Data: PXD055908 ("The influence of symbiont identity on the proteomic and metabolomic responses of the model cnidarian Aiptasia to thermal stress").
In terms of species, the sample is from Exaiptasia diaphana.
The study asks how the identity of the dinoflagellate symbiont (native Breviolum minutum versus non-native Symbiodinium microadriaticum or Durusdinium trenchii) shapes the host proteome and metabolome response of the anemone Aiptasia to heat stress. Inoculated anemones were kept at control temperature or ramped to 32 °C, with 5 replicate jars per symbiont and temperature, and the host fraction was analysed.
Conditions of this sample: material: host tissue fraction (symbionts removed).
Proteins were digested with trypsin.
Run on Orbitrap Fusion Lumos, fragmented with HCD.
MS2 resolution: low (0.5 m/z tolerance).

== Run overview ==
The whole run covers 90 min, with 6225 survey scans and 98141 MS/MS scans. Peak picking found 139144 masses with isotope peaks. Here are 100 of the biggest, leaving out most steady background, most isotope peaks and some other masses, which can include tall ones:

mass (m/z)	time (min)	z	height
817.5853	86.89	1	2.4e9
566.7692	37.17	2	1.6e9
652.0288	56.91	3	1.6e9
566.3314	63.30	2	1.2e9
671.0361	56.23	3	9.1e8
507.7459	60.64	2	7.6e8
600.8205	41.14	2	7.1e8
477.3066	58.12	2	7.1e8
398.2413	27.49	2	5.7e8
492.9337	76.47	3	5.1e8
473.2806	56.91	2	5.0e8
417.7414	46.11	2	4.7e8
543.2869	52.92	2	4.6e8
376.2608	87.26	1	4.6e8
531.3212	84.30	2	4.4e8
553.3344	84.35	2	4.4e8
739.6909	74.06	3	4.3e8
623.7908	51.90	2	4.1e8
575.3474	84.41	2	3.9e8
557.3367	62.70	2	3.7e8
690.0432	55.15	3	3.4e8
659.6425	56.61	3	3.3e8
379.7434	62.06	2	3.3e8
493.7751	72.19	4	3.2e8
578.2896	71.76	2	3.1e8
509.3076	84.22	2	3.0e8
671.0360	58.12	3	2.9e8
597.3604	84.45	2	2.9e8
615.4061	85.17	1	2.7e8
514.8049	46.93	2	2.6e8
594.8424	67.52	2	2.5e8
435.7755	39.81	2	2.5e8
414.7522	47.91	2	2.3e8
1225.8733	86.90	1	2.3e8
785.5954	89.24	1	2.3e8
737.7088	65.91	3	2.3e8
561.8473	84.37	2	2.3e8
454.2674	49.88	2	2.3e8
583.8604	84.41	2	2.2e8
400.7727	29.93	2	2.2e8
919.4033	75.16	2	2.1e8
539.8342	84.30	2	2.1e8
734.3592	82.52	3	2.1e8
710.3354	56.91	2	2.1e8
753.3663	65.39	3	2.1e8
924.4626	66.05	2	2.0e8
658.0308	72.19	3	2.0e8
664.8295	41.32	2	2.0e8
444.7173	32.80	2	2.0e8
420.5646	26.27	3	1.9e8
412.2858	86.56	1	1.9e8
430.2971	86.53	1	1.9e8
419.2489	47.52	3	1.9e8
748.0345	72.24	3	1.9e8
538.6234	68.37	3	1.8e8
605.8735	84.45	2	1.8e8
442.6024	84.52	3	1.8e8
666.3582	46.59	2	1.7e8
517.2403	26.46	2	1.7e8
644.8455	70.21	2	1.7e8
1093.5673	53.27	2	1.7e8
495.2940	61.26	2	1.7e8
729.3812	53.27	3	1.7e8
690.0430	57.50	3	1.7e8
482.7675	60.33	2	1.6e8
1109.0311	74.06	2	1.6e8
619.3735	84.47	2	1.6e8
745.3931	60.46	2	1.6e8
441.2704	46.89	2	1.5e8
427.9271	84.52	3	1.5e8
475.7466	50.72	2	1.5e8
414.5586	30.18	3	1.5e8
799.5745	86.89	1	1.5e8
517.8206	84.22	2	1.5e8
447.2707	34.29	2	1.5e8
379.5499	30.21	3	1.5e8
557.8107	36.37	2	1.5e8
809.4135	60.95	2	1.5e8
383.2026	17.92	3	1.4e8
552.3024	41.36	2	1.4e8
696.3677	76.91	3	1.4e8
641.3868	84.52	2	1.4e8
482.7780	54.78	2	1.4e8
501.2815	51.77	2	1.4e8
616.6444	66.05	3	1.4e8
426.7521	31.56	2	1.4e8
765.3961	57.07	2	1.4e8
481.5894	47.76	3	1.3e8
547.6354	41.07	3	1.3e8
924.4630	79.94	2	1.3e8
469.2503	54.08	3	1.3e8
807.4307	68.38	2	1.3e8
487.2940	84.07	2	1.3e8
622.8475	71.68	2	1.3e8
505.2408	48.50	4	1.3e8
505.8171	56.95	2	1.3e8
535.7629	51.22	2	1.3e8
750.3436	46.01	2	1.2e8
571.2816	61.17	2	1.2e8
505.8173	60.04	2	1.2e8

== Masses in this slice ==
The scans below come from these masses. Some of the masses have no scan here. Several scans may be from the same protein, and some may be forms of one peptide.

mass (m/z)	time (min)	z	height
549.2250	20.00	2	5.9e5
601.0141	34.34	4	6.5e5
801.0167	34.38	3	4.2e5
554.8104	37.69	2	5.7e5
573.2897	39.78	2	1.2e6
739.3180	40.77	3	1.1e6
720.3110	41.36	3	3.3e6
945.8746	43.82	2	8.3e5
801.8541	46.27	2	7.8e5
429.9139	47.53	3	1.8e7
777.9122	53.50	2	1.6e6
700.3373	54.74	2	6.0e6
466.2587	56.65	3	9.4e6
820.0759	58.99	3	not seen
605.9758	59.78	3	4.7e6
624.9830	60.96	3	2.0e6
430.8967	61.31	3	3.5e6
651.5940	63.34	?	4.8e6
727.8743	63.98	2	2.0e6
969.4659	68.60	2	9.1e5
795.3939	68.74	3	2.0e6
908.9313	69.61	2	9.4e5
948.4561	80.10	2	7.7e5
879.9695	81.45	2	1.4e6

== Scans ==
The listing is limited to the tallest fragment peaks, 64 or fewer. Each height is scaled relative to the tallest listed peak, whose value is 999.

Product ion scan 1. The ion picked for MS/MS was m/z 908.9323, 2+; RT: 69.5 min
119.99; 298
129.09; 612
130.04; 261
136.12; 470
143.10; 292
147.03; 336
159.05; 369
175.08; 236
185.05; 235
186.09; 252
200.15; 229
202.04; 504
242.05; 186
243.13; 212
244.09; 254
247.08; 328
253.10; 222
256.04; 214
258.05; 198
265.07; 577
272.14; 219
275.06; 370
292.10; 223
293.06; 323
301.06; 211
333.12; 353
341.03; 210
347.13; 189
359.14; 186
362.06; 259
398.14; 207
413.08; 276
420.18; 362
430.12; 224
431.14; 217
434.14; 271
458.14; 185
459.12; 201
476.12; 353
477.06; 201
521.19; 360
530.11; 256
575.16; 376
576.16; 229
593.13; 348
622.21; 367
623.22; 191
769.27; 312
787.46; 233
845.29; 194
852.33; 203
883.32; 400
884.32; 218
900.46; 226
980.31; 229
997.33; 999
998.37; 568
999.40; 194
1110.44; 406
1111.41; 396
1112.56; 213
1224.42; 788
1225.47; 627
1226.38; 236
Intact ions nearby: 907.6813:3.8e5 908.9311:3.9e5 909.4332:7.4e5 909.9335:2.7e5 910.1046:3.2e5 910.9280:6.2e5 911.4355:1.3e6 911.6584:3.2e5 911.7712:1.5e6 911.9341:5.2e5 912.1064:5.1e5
Explained peaks: y1 at 147.03, y2 at 333.12, y3 at 420.18, y4 at 521.19, y5 at 622.21, y6 at 769.27, y7 at 883.32, y8 at 997.33, y9 at 1110.44, y10 at 1224.42, b2 at 293.06, b5 at 593.13, y1-H2O at 129.09, y8-NH3 at 980.31, b2-H2O at 275.06, b3-H2O at 362.06, b4-H2O at 476.12, b5-H2O at 575.16, a2 at 265.07, imm F at 119.99, imm Y at 136.12, imm W at 159.05, y5 13C at 623.22, y7 13C at 884.32, y8 13C at 998.37, y10 13C at 1225.47
Top candidate: EYSNVNINNFTTSWK
Confidence: 99%

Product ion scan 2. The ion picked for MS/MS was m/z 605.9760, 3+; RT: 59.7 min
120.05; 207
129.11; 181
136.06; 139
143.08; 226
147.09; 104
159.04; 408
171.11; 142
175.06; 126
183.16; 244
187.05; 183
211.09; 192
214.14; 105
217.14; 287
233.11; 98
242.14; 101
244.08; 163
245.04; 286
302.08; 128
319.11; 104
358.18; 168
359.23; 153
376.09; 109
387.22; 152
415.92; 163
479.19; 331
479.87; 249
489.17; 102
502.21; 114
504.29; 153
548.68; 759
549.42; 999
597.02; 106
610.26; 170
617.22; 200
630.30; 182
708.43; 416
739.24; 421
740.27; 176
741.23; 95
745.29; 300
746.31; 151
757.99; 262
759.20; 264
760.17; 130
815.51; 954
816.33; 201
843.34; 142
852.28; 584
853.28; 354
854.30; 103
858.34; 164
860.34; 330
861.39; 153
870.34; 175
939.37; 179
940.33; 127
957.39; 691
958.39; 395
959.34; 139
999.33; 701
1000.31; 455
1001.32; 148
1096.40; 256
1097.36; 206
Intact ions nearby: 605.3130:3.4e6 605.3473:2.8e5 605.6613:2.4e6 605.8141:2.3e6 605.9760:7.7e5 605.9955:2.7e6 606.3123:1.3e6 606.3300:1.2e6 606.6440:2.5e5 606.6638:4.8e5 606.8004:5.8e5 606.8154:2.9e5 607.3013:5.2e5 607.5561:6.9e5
Explained peaks: y1 at 175.06, y3 at 387.22, y4 at 502.21, y5 at 617.22, y7 at 843.34, y8²⁺ at 479.87, y12²⁺ at 708.43, y13²⁺ at 757.99, y14²⁺ at 815.51, b2 at 187.05, b3 at 302.08, b8 at 858.34, a2 at 159.04
Top candidate: SVDVSTLRDPEDDLVR
Confidence: 99%

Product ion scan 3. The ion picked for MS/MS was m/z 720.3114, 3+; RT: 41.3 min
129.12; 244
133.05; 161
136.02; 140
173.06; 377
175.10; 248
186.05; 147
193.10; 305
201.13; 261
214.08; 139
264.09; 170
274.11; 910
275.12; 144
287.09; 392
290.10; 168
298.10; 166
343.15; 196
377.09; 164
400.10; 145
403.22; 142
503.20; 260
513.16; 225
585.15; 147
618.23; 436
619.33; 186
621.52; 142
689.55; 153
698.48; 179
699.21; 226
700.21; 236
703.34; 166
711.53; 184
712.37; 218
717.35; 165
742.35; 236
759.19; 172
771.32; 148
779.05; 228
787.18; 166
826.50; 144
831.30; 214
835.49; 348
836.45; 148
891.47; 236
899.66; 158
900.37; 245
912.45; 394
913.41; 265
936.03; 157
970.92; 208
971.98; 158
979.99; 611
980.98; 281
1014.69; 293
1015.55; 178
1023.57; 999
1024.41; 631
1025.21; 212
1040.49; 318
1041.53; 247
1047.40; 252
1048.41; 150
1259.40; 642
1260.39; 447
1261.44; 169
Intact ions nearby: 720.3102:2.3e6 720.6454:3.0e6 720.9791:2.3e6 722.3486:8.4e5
Explained peaks: y1 at 175.10, y2 at 274.11, y4 at 503.20, y5 at 618.23, y6 at 717.35, y7 at 831.30, y9 at 1047.40, y11 at 1259.40, y13²⁺ at 779.05, y14²⁺ at 835.49, y16²⁺ at 979.99, y17²⁺ at 1023.57, b2 at 201.13, b13²⁺ at 771.32, y14-H2O²⁺ at 826.50, b3-H2O at 343.15, b5-H2O at 585.15, a2 at 173.06, y12²⁺ or y6-H2O at 699.21, b7 or y15²⁺ at 900.37, y5 13C at 619.33, y9 13C at 1048.41, y11 13C at 1260.39
Top candidate: ISC(cam)ELC(cam)HPDSENVDNDVR
Confidence: 99%

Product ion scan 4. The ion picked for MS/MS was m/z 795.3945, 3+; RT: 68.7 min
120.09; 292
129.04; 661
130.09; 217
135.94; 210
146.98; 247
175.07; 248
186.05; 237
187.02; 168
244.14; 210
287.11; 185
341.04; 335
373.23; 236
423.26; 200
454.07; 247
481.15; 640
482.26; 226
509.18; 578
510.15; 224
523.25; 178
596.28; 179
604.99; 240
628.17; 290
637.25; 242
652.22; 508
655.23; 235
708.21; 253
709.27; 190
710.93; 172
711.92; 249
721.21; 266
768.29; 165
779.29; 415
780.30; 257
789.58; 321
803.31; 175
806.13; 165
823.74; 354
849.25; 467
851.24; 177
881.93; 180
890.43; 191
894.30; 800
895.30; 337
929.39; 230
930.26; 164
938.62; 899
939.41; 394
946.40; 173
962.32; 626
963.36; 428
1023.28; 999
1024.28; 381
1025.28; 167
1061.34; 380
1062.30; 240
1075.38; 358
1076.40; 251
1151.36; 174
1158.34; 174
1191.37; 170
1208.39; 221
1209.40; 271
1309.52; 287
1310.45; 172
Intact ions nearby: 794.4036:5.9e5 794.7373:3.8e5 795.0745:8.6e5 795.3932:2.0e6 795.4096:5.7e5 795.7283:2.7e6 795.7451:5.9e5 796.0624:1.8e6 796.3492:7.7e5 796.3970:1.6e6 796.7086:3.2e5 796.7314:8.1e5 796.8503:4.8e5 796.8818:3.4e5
Explained peaks: y1 at 175.07, y4 at 523.25, y5 at 637.25, y6 at 708.21, y7 at 779.29, y8 at 894.30, y9 at 1023.28, y10 at 1151.36, y11 at 1208.39, y11²⁺ at 604.99, y12 at 1309.52, y12²⁺ at 655.23, y13²⁺ at 711.92, y14²⁺ at 768.29, y17²⁺ at 938.62, b4 at 509.18, b6 at 721.21, b7 at 849.25, b8 at 962.32, b9 at 1075.38, b14²⁺ at 803.31, y17-H2O²⁺ at 929.39, p-H2O³⁺ at 789.58, imm F at 120.09, imm Y at 135.94, b4 13C at 510.15, y7 13C at 780.30, y8 13C at 895.30, b8 13C at 963.36, y9 13C at 1024.28, b9 13C at 1076.40, y12 13C at 1310.45
Top candidate: (pyro)-QLFHPDQLLTGKEDAANNYAR
Confidence: 65%
Alternative assignments: (pyro)-QLFHPDQLITGKEDAANNYAR (35%)

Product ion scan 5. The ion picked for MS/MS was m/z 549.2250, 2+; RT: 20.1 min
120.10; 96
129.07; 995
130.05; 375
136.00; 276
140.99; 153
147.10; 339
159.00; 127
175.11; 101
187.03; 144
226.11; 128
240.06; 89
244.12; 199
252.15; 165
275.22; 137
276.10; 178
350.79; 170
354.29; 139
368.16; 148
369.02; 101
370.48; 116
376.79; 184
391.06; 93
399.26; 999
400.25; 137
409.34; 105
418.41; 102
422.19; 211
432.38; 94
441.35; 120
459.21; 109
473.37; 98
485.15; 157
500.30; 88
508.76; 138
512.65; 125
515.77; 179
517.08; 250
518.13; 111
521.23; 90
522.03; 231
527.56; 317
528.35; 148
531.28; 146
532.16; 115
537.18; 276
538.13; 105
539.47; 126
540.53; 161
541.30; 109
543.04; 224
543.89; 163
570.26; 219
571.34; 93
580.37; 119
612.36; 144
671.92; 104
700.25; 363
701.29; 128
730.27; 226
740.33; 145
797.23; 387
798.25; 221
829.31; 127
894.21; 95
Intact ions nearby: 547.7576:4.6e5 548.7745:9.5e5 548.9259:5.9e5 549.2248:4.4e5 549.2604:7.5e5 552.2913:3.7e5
Explained peaks: y1 at 147.10, y2 at 244.12, y4 at 473.37, y5 at 570.26, y6 at 730.27, b3 at 368.16, b6 at 740.33, y1-H2O at 129.07, y2-H2O at 226.11, b2-H2O at 187.03, a1 at 120.10, imm Y at 136.00, y5 13C at 571.34
Top candidate: M(ox)GYC(cam)PDNPK
Confidence: 99%

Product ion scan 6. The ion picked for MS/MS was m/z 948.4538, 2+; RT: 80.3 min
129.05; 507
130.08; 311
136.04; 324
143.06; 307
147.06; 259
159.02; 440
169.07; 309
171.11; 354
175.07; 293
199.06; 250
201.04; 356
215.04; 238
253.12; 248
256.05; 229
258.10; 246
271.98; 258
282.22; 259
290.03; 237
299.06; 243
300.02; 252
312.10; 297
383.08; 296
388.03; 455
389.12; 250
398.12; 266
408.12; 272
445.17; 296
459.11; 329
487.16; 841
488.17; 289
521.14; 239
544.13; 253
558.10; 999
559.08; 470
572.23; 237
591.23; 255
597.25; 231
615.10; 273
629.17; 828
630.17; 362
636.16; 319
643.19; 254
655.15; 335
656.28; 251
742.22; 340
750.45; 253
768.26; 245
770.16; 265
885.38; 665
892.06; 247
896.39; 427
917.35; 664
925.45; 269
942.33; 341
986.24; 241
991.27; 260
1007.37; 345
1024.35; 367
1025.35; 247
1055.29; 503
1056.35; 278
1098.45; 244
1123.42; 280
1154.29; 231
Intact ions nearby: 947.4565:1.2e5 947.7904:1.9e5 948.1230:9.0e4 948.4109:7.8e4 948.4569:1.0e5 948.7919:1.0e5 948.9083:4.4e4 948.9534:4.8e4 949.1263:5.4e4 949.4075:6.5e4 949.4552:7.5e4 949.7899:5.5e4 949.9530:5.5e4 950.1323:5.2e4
Explained peaks: y1 at 147.06, y3 at 408.12, y4 at 521.14, y5 at 636.16, y7 at 896.39, y8 at 1024.35, y9 at 1123.42, y11²⁺ at 655.15, b2 at 290.03, y1-H2O at 129.05, b2-H2O at 271.98, y8 13C at 1025.35
Top candidate: EC(cam)TPVDAVQFIDLC(cam)TK
Confidence: 90%

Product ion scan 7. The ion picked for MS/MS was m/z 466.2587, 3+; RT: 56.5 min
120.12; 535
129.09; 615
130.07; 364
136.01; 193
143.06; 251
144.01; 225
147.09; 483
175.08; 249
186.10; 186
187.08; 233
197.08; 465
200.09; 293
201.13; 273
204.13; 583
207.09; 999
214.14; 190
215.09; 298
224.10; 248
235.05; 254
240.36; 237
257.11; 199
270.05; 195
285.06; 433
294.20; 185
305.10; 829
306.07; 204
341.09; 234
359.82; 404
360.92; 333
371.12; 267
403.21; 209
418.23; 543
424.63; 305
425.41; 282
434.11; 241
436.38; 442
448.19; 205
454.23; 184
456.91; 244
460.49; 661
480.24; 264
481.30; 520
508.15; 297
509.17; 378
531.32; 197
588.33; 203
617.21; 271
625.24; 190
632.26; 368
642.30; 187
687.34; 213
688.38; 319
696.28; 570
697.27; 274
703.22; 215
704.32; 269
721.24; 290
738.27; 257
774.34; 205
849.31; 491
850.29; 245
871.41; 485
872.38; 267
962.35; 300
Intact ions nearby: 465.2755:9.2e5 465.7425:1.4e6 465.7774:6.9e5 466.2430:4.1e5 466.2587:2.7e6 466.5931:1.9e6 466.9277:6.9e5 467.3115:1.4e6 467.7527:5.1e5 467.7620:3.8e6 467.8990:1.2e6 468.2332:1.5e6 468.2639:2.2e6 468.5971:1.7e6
Explained peaks: y1 at 147.09, y2 at 204.13, y3 at 305.10, y4 at 418.23, y5 at 531.32, y7 at 774.34, y8 at 871.41, y8²⁺ at 436.38, b6 at 738.27, y1-H2O at 129.09, y2-H2O at 186.10, y2-NH3 at 187.08, b2-H2O at 224.10, b3-H2O at 371.12, b4-H2O at 508.15, b10-H2O²⁺ at 588.33, a2 at 214.14, p-H2O³⁺ at 460.49, imm F at 120.12, y8 13C at 872.38
Top candidate: QLFHPDQLLTGK
Confidence: 65%
Alternative assignments: QLFHPDQLITGK (35%)

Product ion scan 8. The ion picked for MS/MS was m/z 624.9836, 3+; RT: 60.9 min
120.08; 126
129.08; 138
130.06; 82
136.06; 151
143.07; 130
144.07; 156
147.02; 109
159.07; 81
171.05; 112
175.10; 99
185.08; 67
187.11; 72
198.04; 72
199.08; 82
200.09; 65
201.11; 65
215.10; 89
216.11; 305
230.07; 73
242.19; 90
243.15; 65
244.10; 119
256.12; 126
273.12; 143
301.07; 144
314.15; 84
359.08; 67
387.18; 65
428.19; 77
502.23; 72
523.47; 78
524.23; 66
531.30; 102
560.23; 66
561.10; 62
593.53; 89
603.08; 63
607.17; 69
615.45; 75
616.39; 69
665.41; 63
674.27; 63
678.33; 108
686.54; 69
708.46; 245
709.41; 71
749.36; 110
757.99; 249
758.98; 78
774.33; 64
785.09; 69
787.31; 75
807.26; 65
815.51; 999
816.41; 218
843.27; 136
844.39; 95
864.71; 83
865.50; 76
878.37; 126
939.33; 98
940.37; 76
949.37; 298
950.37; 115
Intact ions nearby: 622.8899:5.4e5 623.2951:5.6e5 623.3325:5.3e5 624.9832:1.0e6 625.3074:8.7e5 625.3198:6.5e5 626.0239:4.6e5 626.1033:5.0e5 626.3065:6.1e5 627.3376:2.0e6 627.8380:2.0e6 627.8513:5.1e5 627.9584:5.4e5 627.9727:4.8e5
Against scan 2, this peptide measures about 57.02 Da heavier. The peaks in common include that scan's y1, y3, y4, y7, y12²⁺, y13²⁺ and y14²⁺. Shifted by that mass: that scan's b2 to 244.10, b3 to 359.08.
Explained peaks: y1 at 175.10, y3 at 387.18, y4 at 502.23, y7 at 843.27, y12²⁺ at 708.46, y13²⁺ at 757.99, y14²⁺ at 815.51, b2 at 244.10, b3 at 359.08, b12²⁺ at 686.54, y2-H2O at 256.12, a2 at 216.11, y7 13C at 844.39
Top candidate: (cam)-SVDVSTLRDPEDDLVR
Confidence: 80%

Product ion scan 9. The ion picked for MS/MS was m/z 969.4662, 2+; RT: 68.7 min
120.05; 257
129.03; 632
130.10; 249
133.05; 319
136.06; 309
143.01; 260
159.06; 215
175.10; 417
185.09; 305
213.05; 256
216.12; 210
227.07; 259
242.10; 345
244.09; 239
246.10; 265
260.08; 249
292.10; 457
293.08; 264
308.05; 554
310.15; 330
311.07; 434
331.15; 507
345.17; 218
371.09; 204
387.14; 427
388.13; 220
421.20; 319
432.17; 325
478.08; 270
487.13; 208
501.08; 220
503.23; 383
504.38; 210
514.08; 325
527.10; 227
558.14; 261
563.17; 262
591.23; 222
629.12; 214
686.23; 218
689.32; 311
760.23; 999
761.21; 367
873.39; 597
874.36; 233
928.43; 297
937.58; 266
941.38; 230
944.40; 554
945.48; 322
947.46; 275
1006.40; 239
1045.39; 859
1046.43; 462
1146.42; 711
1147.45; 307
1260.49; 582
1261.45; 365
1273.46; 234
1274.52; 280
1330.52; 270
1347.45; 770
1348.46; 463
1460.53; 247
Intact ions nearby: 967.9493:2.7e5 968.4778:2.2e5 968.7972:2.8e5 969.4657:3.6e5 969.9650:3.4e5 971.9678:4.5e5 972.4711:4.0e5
Explained peaks: y1 at 175.10, y2 at 246.10, y3 at 432.17, y4 at 503.23, y5 at 689.32, y6 at 760.23, y7 at 873.39, y8 at 944.40, y9 at 1045.39, y10 at 1146.42, y11 at 1260.49, y12 at 1347.45, y13 at 1460.53, b3 at 331.15, b4 at 478.08, b5 at 591.23, y12-NH3 at 1330.52, a2 at 143.01, a5 at 563.17, imm W at 159.06, y6 13C at 761.21, y7 13C at 874.36, y8 13C at 945.48, y9 13C at 1046.43, y10 13C at 1147.45, y11 13C at 1261.45, y12 13C at 1348.46
Top candidate: AVC(cam)M(ox)LSNTTAIAE(cam)AWAR
Confidence: 90%

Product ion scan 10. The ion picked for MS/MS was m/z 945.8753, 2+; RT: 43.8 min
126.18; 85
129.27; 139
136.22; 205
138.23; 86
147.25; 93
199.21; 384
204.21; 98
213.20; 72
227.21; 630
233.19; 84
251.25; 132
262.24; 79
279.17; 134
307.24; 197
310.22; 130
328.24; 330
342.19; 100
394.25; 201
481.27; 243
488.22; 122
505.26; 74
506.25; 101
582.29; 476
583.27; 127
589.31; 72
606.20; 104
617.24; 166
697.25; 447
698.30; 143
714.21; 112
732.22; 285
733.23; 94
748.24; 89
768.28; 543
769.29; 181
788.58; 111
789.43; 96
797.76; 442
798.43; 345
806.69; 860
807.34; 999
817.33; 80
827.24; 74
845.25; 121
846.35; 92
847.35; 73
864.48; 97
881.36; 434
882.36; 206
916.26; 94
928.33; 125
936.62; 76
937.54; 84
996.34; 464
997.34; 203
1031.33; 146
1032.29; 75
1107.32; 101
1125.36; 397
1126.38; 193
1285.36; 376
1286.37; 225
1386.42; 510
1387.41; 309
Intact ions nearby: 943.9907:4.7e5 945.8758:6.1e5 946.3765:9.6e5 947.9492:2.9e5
Explained peaks: y1 at 147.25, y2 at 307.24, y3 at 394.25, y4 at 481.27, y5 at 582.29, y6 at 697.25, y7 at 768.28, y8 at 881.36, y9 at 996.34, y10 at 1125.36, y11 at 1285.36, y12 at 1386.42, y14²⁺ at 806.69, b2 at 279.17, b4 at 505.26, b5 at 606.20, b5-NH3 at 589.31, b6-H2O at 748.24, a2 at 251.25, y15²⁺ or y8-NH3 at 864.48, p-H2O²⁺ at 936.62, y5 13C at 583.27, y6 13C at 698.30, y7 13C at 769.29, y8 13C at 882.36, y9 13C at 997.34, y10 13C at 1126.38, y11 13C at 1286.37, y12 13C at 1387.41
Top candidate: YDPETC(cam)EDLADTSSC(cam)K
Confidence: 99%

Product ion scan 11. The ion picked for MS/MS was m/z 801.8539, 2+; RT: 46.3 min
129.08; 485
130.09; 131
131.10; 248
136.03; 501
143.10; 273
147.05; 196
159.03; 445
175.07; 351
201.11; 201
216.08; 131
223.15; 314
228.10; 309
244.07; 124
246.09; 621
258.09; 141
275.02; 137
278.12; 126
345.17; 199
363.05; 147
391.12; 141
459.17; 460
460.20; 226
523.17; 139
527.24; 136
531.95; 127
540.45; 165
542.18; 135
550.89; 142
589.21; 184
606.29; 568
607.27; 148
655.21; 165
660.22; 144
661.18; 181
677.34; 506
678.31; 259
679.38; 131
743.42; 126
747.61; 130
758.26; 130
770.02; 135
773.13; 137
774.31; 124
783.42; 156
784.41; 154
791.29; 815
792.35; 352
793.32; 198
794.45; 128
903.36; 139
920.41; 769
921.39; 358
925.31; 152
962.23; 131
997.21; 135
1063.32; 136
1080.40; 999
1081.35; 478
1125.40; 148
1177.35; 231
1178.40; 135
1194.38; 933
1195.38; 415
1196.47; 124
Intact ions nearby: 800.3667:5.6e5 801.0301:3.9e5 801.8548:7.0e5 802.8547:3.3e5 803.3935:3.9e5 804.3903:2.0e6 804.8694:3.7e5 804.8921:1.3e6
Explained peaks: y1 at 175.07, y3 at 345.17, y4 at 459.17, y5 at 606.29, y6 at 677.34, y7 at 791.29, y8 at 920.41, y9 at 1080.40, y10 at 1194.38, y13²⁺ at 758.26, b2 at 159.03, b5 at 523.17, b9 at 997.21, y8-NH3 at 903.36, b4-H2O at 391.12, a2 at 131.10, a6 at 655.21, y2-H2O or b3-H2O at 228.10, y2 or b3 at 246.09, imm Y at 136.03, y5 13C at 607.27, y6 13C at 678.31, y7 13C at 792.35, y8 13C at 921.39, y9 13C at 1081.35, y10 13C at 1195.38
Top candidate: SASYNC(cam)ENAFNVAR
Confidence: 99%

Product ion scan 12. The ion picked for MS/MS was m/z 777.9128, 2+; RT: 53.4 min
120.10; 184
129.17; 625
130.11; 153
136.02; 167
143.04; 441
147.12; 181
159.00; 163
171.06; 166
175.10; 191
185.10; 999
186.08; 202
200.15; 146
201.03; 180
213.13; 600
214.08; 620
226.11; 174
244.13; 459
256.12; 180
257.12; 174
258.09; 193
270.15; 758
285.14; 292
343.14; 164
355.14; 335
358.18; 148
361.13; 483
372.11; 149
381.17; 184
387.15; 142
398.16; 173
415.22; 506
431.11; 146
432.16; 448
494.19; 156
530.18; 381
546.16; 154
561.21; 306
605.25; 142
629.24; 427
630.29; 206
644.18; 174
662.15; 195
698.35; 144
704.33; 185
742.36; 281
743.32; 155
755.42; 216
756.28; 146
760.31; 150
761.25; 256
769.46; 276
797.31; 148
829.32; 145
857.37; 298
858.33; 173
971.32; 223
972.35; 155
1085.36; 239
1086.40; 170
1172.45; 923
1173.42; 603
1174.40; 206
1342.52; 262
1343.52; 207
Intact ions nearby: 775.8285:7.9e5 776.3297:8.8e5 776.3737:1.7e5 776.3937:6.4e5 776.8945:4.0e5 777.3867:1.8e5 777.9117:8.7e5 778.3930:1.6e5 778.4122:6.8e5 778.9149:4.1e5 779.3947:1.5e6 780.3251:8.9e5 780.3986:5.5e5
Explained peaks: y1 at 147.12, y2 at 244.13, y3 at 358.18, y4 at 415.22, y5 at 530.18, y6 at 629.24, y7 at 742.36, y8 at 857.37, y9 at 971.32, y10 at 1085.36, y11 at 1172.45, y13 at 1342.52, b2 at 213.13, b3 at 270.15, b7 at 698.35, y2-H2O at 226.11, y4-NH3 at 398.16, a2 at 185.10, y6 13C at 630.29, y7 13C at 743.32, y8 13C at 858.33, y9 13C at 972.35, y10 13C at 1086.40, y11 13C at 1173.42, y13 13C at 1343.52
Top candidate: LVGISNNDIVDGNPK
Confidence: 99%

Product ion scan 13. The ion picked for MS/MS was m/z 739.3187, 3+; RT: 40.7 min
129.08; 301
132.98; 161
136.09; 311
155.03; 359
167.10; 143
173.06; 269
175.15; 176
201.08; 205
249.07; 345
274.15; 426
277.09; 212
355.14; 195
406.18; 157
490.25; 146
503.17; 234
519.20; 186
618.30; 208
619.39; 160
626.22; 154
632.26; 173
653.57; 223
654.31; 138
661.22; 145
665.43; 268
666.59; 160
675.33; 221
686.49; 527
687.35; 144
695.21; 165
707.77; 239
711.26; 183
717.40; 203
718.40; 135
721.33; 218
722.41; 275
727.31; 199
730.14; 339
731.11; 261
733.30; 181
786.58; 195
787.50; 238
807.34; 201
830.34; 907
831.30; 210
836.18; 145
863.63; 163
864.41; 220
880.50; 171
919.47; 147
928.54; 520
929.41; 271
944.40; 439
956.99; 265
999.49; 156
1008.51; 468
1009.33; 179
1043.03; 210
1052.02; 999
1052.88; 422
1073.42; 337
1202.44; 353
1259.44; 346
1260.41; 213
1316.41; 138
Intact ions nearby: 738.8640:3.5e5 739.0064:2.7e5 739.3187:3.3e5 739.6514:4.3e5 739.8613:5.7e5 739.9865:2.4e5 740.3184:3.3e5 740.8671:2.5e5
Explained peaks: y1 at 175.15, y2 at 274.15, y4 at 503.17, y5 at 618.30, y6 at 717.40, y11 at 1259.44, y12²⁺ at 727.31, y13²⁺ at 807.34, y14²⁺ at 863.63, y15²⁺ at 928.54, y16²⁺ at 1008.51, y17²⁺ at 1052.02, b2 at 201.08, b4 at 490.25, y15-H2O²⁺ at 919.47, y16-H2O²⁺ at 999.49, y17-H2O²⁺ at 1043.03, a2 at 173.06, p-H2O³⁺ at 733.30, y11 13C at 1260.41
Top candidate: ISC(cam)ELC(cam)H(cam)PDSENVDNDVR
Confidence: 35%
Alternative assignments: ISC(cam)ELC(cam)HPDSE(cam)NVDNDVR (25%); ISC(cam)ELC(cam)HPD(cam)SENVDNDVR (10%)

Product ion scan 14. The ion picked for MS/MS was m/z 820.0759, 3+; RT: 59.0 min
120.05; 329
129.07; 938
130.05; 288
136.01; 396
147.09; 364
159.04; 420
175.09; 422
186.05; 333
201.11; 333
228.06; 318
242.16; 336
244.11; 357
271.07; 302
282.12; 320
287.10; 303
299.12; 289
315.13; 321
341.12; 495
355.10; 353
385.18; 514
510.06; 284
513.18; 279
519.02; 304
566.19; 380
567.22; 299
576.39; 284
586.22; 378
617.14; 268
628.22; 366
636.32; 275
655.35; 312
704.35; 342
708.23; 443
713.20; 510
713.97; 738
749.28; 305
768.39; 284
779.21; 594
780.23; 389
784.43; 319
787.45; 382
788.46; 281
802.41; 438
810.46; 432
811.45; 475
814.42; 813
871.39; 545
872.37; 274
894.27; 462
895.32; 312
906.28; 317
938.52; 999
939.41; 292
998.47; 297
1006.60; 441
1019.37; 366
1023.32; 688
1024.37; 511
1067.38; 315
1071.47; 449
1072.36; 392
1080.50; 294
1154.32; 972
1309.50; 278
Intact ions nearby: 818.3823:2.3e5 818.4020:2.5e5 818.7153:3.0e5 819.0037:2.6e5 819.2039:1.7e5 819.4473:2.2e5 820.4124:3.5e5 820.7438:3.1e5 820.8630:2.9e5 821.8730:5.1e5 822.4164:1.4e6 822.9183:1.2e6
Explained peaks: y1 at 175.09, y6 at 708.23, y7 at 779.21, y8 at 894.27, y9 at 1023.32, y10²⁺ at 576.39, y12 at 1309.50, y12²⁺ at 655.35, y14²⁺ at 768.39, y17²⁺ at 938.52, y19²⁺ at 1080.50, b1 at 186.05, b2 at 299.12, y2-H2O at 228.06, a2 at 271.07, b10-H2O²⁺ or b10-NH3²⁺ at 617.14, y18-NH3²⁺ or y18-H2O²⁺ at 998.47, imm F at 120.05, imm Y at 136.01, y7 13C at 780.23, y8 13C at 895.32, y9 13C at 1024.37
Top candidate: (cam)-QLFHPDQLITGKEDAANNYAR
Confidence: 30%
Alternative assignments: (cam)-QLFHPDQLLTGKEDAANNYAR (30%); QLFH(cam)PDQLITGKEDAANNYAR (15%)

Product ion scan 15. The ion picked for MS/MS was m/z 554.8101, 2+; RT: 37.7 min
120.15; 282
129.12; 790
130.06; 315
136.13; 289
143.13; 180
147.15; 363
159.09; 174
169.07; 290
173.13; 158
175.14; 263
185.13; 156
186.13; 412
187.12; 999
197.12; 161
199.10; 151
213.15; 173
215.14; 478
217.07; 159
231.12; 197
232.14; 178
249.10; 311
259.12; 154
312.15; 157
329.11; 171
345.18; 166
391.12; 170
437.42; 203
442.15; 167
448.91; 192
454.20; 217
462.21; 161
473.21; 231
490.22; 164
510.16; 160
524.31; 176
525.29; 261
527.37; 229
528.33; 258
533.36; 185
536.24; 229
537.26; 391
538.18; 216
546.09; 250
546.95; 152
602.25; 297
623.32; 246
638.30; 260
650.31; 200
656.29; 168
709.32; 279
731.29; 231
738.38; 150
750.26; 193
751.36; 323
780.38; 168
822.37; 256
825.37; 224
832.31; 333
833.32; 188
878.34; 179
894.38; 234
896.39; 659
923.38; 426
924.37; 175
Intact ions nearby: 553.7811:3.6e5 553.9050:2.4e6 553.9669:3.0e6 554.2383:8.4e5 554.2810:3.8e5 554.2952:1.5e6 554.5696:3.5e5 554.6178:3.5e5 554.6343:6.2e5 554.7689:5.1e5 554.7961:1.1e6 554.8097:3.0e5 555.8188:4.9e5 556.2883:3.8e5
Explained peaks: y1 at 147.15, y3 at 454.20, y4 at 525.29, y5 at 638.30, y6 at 709.32, y7 at 780.38, y8 at 894.38, b2 at 215.14, b3 at 329.11, y1-H2O at 129.12, b2-H2O at 197.12, b3-NH3 at 312.15, b8-NH3 at 832.31, a2 at 187.12, p-H2O²⁺ at 546.09, b8-NH3 13C at 833.32
Top candidate: DVNAAIAH(cam)IK
Confidence: 70%

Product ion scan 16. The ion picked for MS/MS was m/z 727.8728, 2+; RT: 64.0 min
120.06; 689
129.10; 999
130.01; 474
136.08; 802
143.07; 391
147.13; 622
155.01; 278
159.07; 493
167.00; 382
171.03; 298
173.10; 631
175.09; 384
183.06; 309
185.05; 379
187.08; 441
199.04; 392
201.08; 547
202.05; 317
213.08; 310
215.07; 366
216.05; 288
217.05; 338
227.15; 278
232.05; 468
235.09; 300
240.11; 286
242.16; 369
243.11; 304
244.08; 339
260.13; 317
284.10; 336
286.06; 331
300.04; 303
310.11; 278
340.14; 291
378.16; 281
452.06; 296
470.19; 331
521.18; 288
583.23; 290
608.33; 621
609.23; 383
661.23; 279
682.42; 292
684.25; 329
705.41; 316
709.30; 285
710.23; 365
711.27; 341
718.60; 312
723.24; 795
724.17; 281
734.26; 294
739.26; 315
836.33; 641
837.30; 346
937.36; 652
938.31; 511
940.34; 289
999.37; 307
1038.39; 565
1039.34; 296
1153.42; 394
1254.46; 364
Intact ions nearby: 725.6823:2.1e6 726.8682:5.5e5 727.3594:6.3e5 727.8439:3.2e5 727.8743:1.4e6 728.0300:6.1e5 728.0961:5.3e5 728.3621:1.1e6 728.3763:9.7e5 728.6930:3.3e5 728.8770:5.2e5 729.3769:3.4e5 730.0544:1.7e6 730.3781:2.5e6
Explained peaks: y1 at 147.13, y2 at 260.13, y4 at 521.18, y5 at 608.33, y6 at 723.24, y7 at 836.33, y8 at 937.36, y9 at 1038.39, y10 at 1153.42, y11 at 1254.46, b2 at 201.08, a2 at 173.10, p-H2O²⁺ at 718.60, imm F at 120.06, y6 13C at 724.17, y7 13C at 837.30, y9 13C at 1039.34
Top candidate: ISTDTTLDSFNIK
Confidence: 99%

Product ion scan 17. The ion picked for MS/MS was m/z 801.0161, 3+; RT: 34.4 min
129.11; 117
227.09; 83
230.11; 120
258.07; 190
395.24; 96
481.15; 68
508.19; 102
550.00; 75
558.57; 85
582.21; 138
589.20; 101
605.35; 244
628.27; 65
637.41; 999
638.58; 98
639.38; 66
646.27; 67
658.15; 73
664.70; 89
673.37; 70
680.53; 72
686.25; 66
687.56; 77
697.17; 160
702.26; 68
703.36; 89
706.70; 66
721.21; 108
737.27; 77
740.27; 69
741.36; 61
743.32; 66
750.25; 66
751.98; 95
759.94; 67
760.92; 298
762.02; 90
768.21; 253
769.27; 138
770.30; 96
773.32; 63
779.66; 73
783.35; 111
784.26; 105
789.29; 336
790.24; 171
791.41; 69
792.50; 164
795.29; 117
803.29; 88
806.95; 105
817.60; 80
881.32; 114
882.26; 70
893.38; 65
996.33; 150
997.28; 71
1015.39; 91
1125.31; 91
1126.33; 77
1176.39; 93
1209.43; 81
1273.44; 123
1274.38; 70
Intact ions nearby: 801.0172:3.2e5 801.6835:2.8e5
Compared with scan 10, the neutral mass is about 510.29 Da heavier. Shared peaks include scan 10's y4, y5, y6, y7, y8, y9, y10 and y14²⁺. Shifted by that mass: scan 10's b2 to 789.29 (b6 here), b4 to 1015.39 (b8 here).
Explained peaks: y4 at 481.15, y5 at 582.21, y6 at 697.17, y7 at 768.21, y8 at 881.32, y9 at 996.33, y10 at 1125.31, y14²⁺ at 806.95, b6 at 789.29, b6²⁺ at 395.24, b8 at 1015.39, b8²⁺ at 508.19, b11²⁺ at 703.36, b12²⁺ at 760.92, b13²⁺ at 817.60, y7-H2O at 750.25, b12-H2O²⁺ at 751.98, a5 at 646.27, a1 or y1-H2O at 129.11, p-H2O³⁺ at 795.29, y7 13C at 769.27, b6 13C at 790.24, y8 13C at 882.26, y9 13C at 997.28, y10 13C at 1126.33
Top candidate: RPEKYDPETC(cam)EDLADTSSC(cam)K
Confidence: 99%

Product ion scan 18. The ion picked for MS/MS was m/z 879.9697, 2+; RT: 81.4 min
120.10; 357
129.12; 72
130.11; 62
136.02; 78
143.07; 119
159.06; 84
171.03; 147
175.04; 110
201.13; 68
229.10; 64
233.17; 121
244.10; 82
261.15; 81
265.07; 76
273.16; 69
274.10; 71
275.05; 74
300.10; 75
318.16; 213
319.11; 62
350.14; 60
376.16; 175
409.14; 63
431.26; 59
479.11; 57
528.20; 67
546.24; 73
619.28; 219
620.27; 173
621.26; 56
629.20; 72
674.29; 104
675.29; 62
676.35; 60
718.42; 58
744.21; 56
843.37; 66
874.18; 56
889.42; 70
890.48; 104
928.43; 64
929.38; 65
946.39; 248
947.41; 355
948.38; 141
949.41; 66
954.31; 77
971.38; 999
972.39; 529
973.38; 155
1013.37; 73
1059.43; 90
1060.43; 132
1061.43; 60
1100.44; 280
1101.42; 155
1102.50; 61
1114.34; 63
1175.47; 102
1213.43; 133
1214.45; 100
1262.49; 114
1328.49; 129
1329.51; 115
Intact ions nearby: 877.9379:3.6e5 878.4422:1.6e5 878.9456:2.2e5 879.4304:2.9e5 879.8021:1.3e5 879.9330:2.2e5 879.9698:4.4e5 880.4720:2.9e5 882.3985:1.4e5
Explained peaks: y1 at 175.04, y2 at 274.10, y5 at 674.29, y8 at 971.38, y9 at 1100.44, y10 at 1213.43, y11 at 1328.49, b2 at 171.03, b3 at 318.16, b4 at 431.26, b5 at 546.24, y8-NH3 at 954.31, b3-H2O at 300.10, b5-H2O at 528.20, a2 at 143.07, imm F at 120.10, y8 13C at 972.39, y9 13C at 1101.42, y10 13C at 1214.45, y11 13C at 1329.51
Top candidate: AVFIDLEPTVVDE(cam)VR
Confidence: 40%
Alternative assignments: AVFIDLEPTVVD(cam)EVR (35%)

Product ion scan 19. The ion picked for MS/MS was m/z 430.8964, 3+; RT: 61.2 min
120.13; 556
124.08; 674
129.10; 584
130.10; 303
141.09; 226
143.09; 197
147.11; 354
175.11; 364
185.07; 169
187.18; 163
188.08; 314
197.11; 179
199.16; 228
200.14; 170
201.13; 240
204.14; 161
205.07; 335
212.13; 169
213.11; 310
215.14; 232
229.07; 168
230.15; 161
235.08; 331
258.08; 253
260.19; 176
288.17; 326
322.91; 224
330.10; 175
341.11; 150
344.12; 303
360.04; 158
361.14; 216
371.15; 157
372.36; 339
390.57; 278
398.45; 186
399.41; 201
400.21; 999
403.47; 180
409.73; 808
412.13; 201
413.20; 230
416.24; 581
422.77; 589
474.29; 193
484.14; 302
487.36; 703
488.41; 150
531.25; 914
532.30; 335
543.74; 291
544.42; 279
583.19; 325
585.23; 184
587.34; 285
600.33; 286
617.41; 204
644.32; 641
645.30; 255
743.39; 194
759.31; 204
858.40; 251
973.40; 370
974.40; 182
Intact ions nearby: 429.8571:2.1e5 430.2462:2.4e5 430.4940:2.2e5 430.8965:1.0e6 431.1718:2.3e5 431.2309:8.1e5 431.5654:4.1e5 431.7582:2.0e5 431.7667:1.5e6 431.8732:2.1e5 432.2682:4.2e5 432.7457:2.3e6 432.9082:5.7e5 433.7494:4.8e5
Explained peaks: y1 at 175.11, y2 at 288.17, y3 at 416.24, y4 at 531.25, y5 at 644.32, y5²⁺ at 322.91, y6 at 743.39, y6²⁺ at 372.36, y7 at 858.40, y8 at 973.40, y8²⁺ at 487.36, y9²⁺ at 543.74, y10²⁺ at 617.41, y10³⁺ at 412.13, b2 at 205.07, y4 13C at 532.30, y5 13C at 645.30, y8 13C at 974.40
Top candidate: GM(ox)IDDVLDKIR
Confidence: 99%

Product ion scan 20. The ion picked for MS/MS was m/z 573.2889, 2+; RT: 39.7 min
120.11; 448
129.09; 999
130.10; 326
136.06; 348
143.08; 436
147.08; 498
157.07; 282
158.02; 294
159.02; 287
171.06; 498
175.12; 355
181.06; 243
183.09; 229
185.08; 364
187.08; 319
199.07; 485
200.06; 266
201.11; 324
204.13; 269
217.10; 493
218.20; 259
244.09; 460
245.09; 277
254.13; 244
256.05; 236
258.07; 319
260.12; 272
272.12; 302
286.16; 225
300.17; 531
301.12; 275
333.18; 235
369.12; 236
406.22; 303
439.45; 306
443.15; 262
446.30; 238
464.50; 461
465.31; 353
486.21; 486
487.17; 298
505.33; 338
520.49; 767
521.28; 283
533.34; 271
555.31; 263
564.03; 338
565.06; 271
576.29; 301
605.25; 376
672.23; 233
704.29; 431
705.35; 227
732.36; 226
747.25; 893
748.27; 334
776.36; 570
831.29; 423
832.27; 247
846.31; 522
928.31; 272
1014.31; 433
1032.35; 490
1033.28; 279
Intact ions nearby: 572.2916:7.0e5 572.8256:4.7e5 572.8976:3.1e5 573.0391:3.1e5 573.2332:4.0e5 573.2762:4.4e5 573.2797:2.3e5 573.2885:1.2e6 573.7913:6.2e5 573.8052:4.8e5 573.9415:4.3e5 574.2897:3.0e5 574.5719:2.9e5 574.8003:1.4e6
Explained peaks: y1 at 147.08, y3 at 333.18, y4 at 446.30, y7 at 747.25, y8 at 846.31, y10 at 1032.35, b2 at 171.06, b3 at 300.17, b9 at 928.31, y1-H2O at 129.09, a2 at 143.08, a3 at 272.12, y6-H2O or a7 at 672.23, p-H2O²⁺ at 564.03, y7 13C at 748.27, y10 13C at 1033.28
Top candidate: LGEVGDEIDAK
Confidence: 99%

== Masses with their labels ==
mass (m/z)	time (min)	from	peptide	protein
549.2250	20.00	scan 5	M(ox)GYC(cam)PDNPK	ShKT domain-containing protein (A0A913YEC2)
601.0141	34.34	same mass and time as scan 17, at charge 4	RPEKYDPETC(cam)EDLADTSSC(cam)K	ShKT domain-containing protein (A0A913YEC2)
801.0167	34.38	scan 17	RPEKYDPETC(cam)EDLADTSSC(cam)K	ShKT domain-containing protein (A0A913YEC2)
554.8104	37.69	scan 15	DVNAAIAH(cam)IK (uncertain)	a variant or close relative of Uncharacterized protein (A0A913YRW5), if the peptide is right
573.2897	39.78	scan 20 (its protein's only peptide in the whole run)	LGEVGDEIDAK	Bcl-2 Bcl-2 homology region 1-3 domain-containing protein (A0A913XMU0) (rests on one peptide)
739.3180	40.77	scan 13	ISC(cam)ELC(cam)H(cam)PDSENVDNDVR (only a guess)	ShKT domain-containing protein (A0A913YEC2), if the peptide is right
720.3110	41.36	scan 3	ISC(cam)ELC(cam)HPDSENVDNDVR	ShKT domain-containing protein (A0A913YEC2)
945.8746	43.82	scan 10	YDPETC(cam)EDLADTSSC(cam)K	ShKT domain-containing protein (A0A913YEC2)
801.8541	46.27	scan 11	SASYNC(cam)ENAFNVAR	Uncharacterized protein (A0A913YDU7)
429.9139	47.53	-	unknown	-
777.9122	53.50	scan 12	LVGISNNDIVDGNPK	Uncharacterized protein (A0A913YDU7)
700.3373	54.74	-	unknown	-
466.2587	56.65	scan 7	QLFHPDQLLTGK (I or L uncertain)	a variant or close relative of Uncharacterized protein (A0A913YRW5)
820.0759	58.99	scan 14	(cam)-QLFHPDQLITGKEDAANNYAR (only a guess)	a variant or close relative of Uncharacterized protein (A0A913YRW5), if the peptide is right
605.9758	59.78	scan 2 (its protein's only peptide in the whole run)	SVDVSTLRDPEDDLVR	Cytochrome b-c1 complex subunit Rieske, mitochondrial (A0A913X283) (rests on one peptide)
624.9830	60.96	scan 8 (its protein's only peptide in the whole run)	(cam)-SVDVSTLRDPEDDLVR (uncertain)	Cytochrome b-c1 complex subunit Rieske, mitochondrial (A0A913X283), if the peptide is right (rests on one peptide)
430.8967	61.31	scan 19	GM(ox)IDDVLDKIR	a variant or close relative of Uncharacterized protein (A0A913YRW5)
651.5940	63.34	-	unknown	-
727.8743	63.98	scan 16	ISTDTTLDSFNIK	Menorin-like domain-containing protein (A0A913YBK2)
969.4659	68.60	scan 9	AVC(cam)M(ox)LSNTTAIAE(cam)AWAR	Uncharacterized protein (A0A913YRW5)
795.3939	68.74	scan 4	(pyro)-QLFHPDQLLTGKEDAANNYAR (I or L uncertain)	a variant or close relative of Uncharacterized protein (A0A913YRW5)
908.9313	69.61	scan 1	EYSNVNINNFTTSWK	Uncharacterized protein (A0A913YDU7)
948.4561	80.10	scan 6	EC(cam)TPVDAVQFIDLC(cam)TK	Menorin-like domain-containing protein (A0A913YBK2)
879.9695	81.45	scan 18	AVFIDLEPTVVDE(cam)VR (only a guess)	a variant or close relative of Uncharacterized protein (A0A913YRW5), if the peptide is right

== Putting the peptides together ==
- Scans 1, 11 and 12: 3 peptides of Uncharacterized protein (A0A913YDU7). These scans cover residues 255-269, 313-327 and 353-366 of its 935 residues.
- Scans 3, 5, 10 and 17: 4 peptides of ShKT domain-containing protein (A0A913YEC2). These scans cover residues 110-129, 150-167 and 174-182 of its 859 residues. Scan 13 may belong here too.
- Scans 4, 7, 9 and 19: 4 peptides of Uncharacterized protein (A0A913YRW5) or of its close relatives. Scans 14, 15 and 18 may belong here too.
- Scans 6 and 16: 2 peptides of Menorin-like domain-containing protein (A0A913YBK2). These scans cover residues 30-42 and 158-173 of its 520 residues.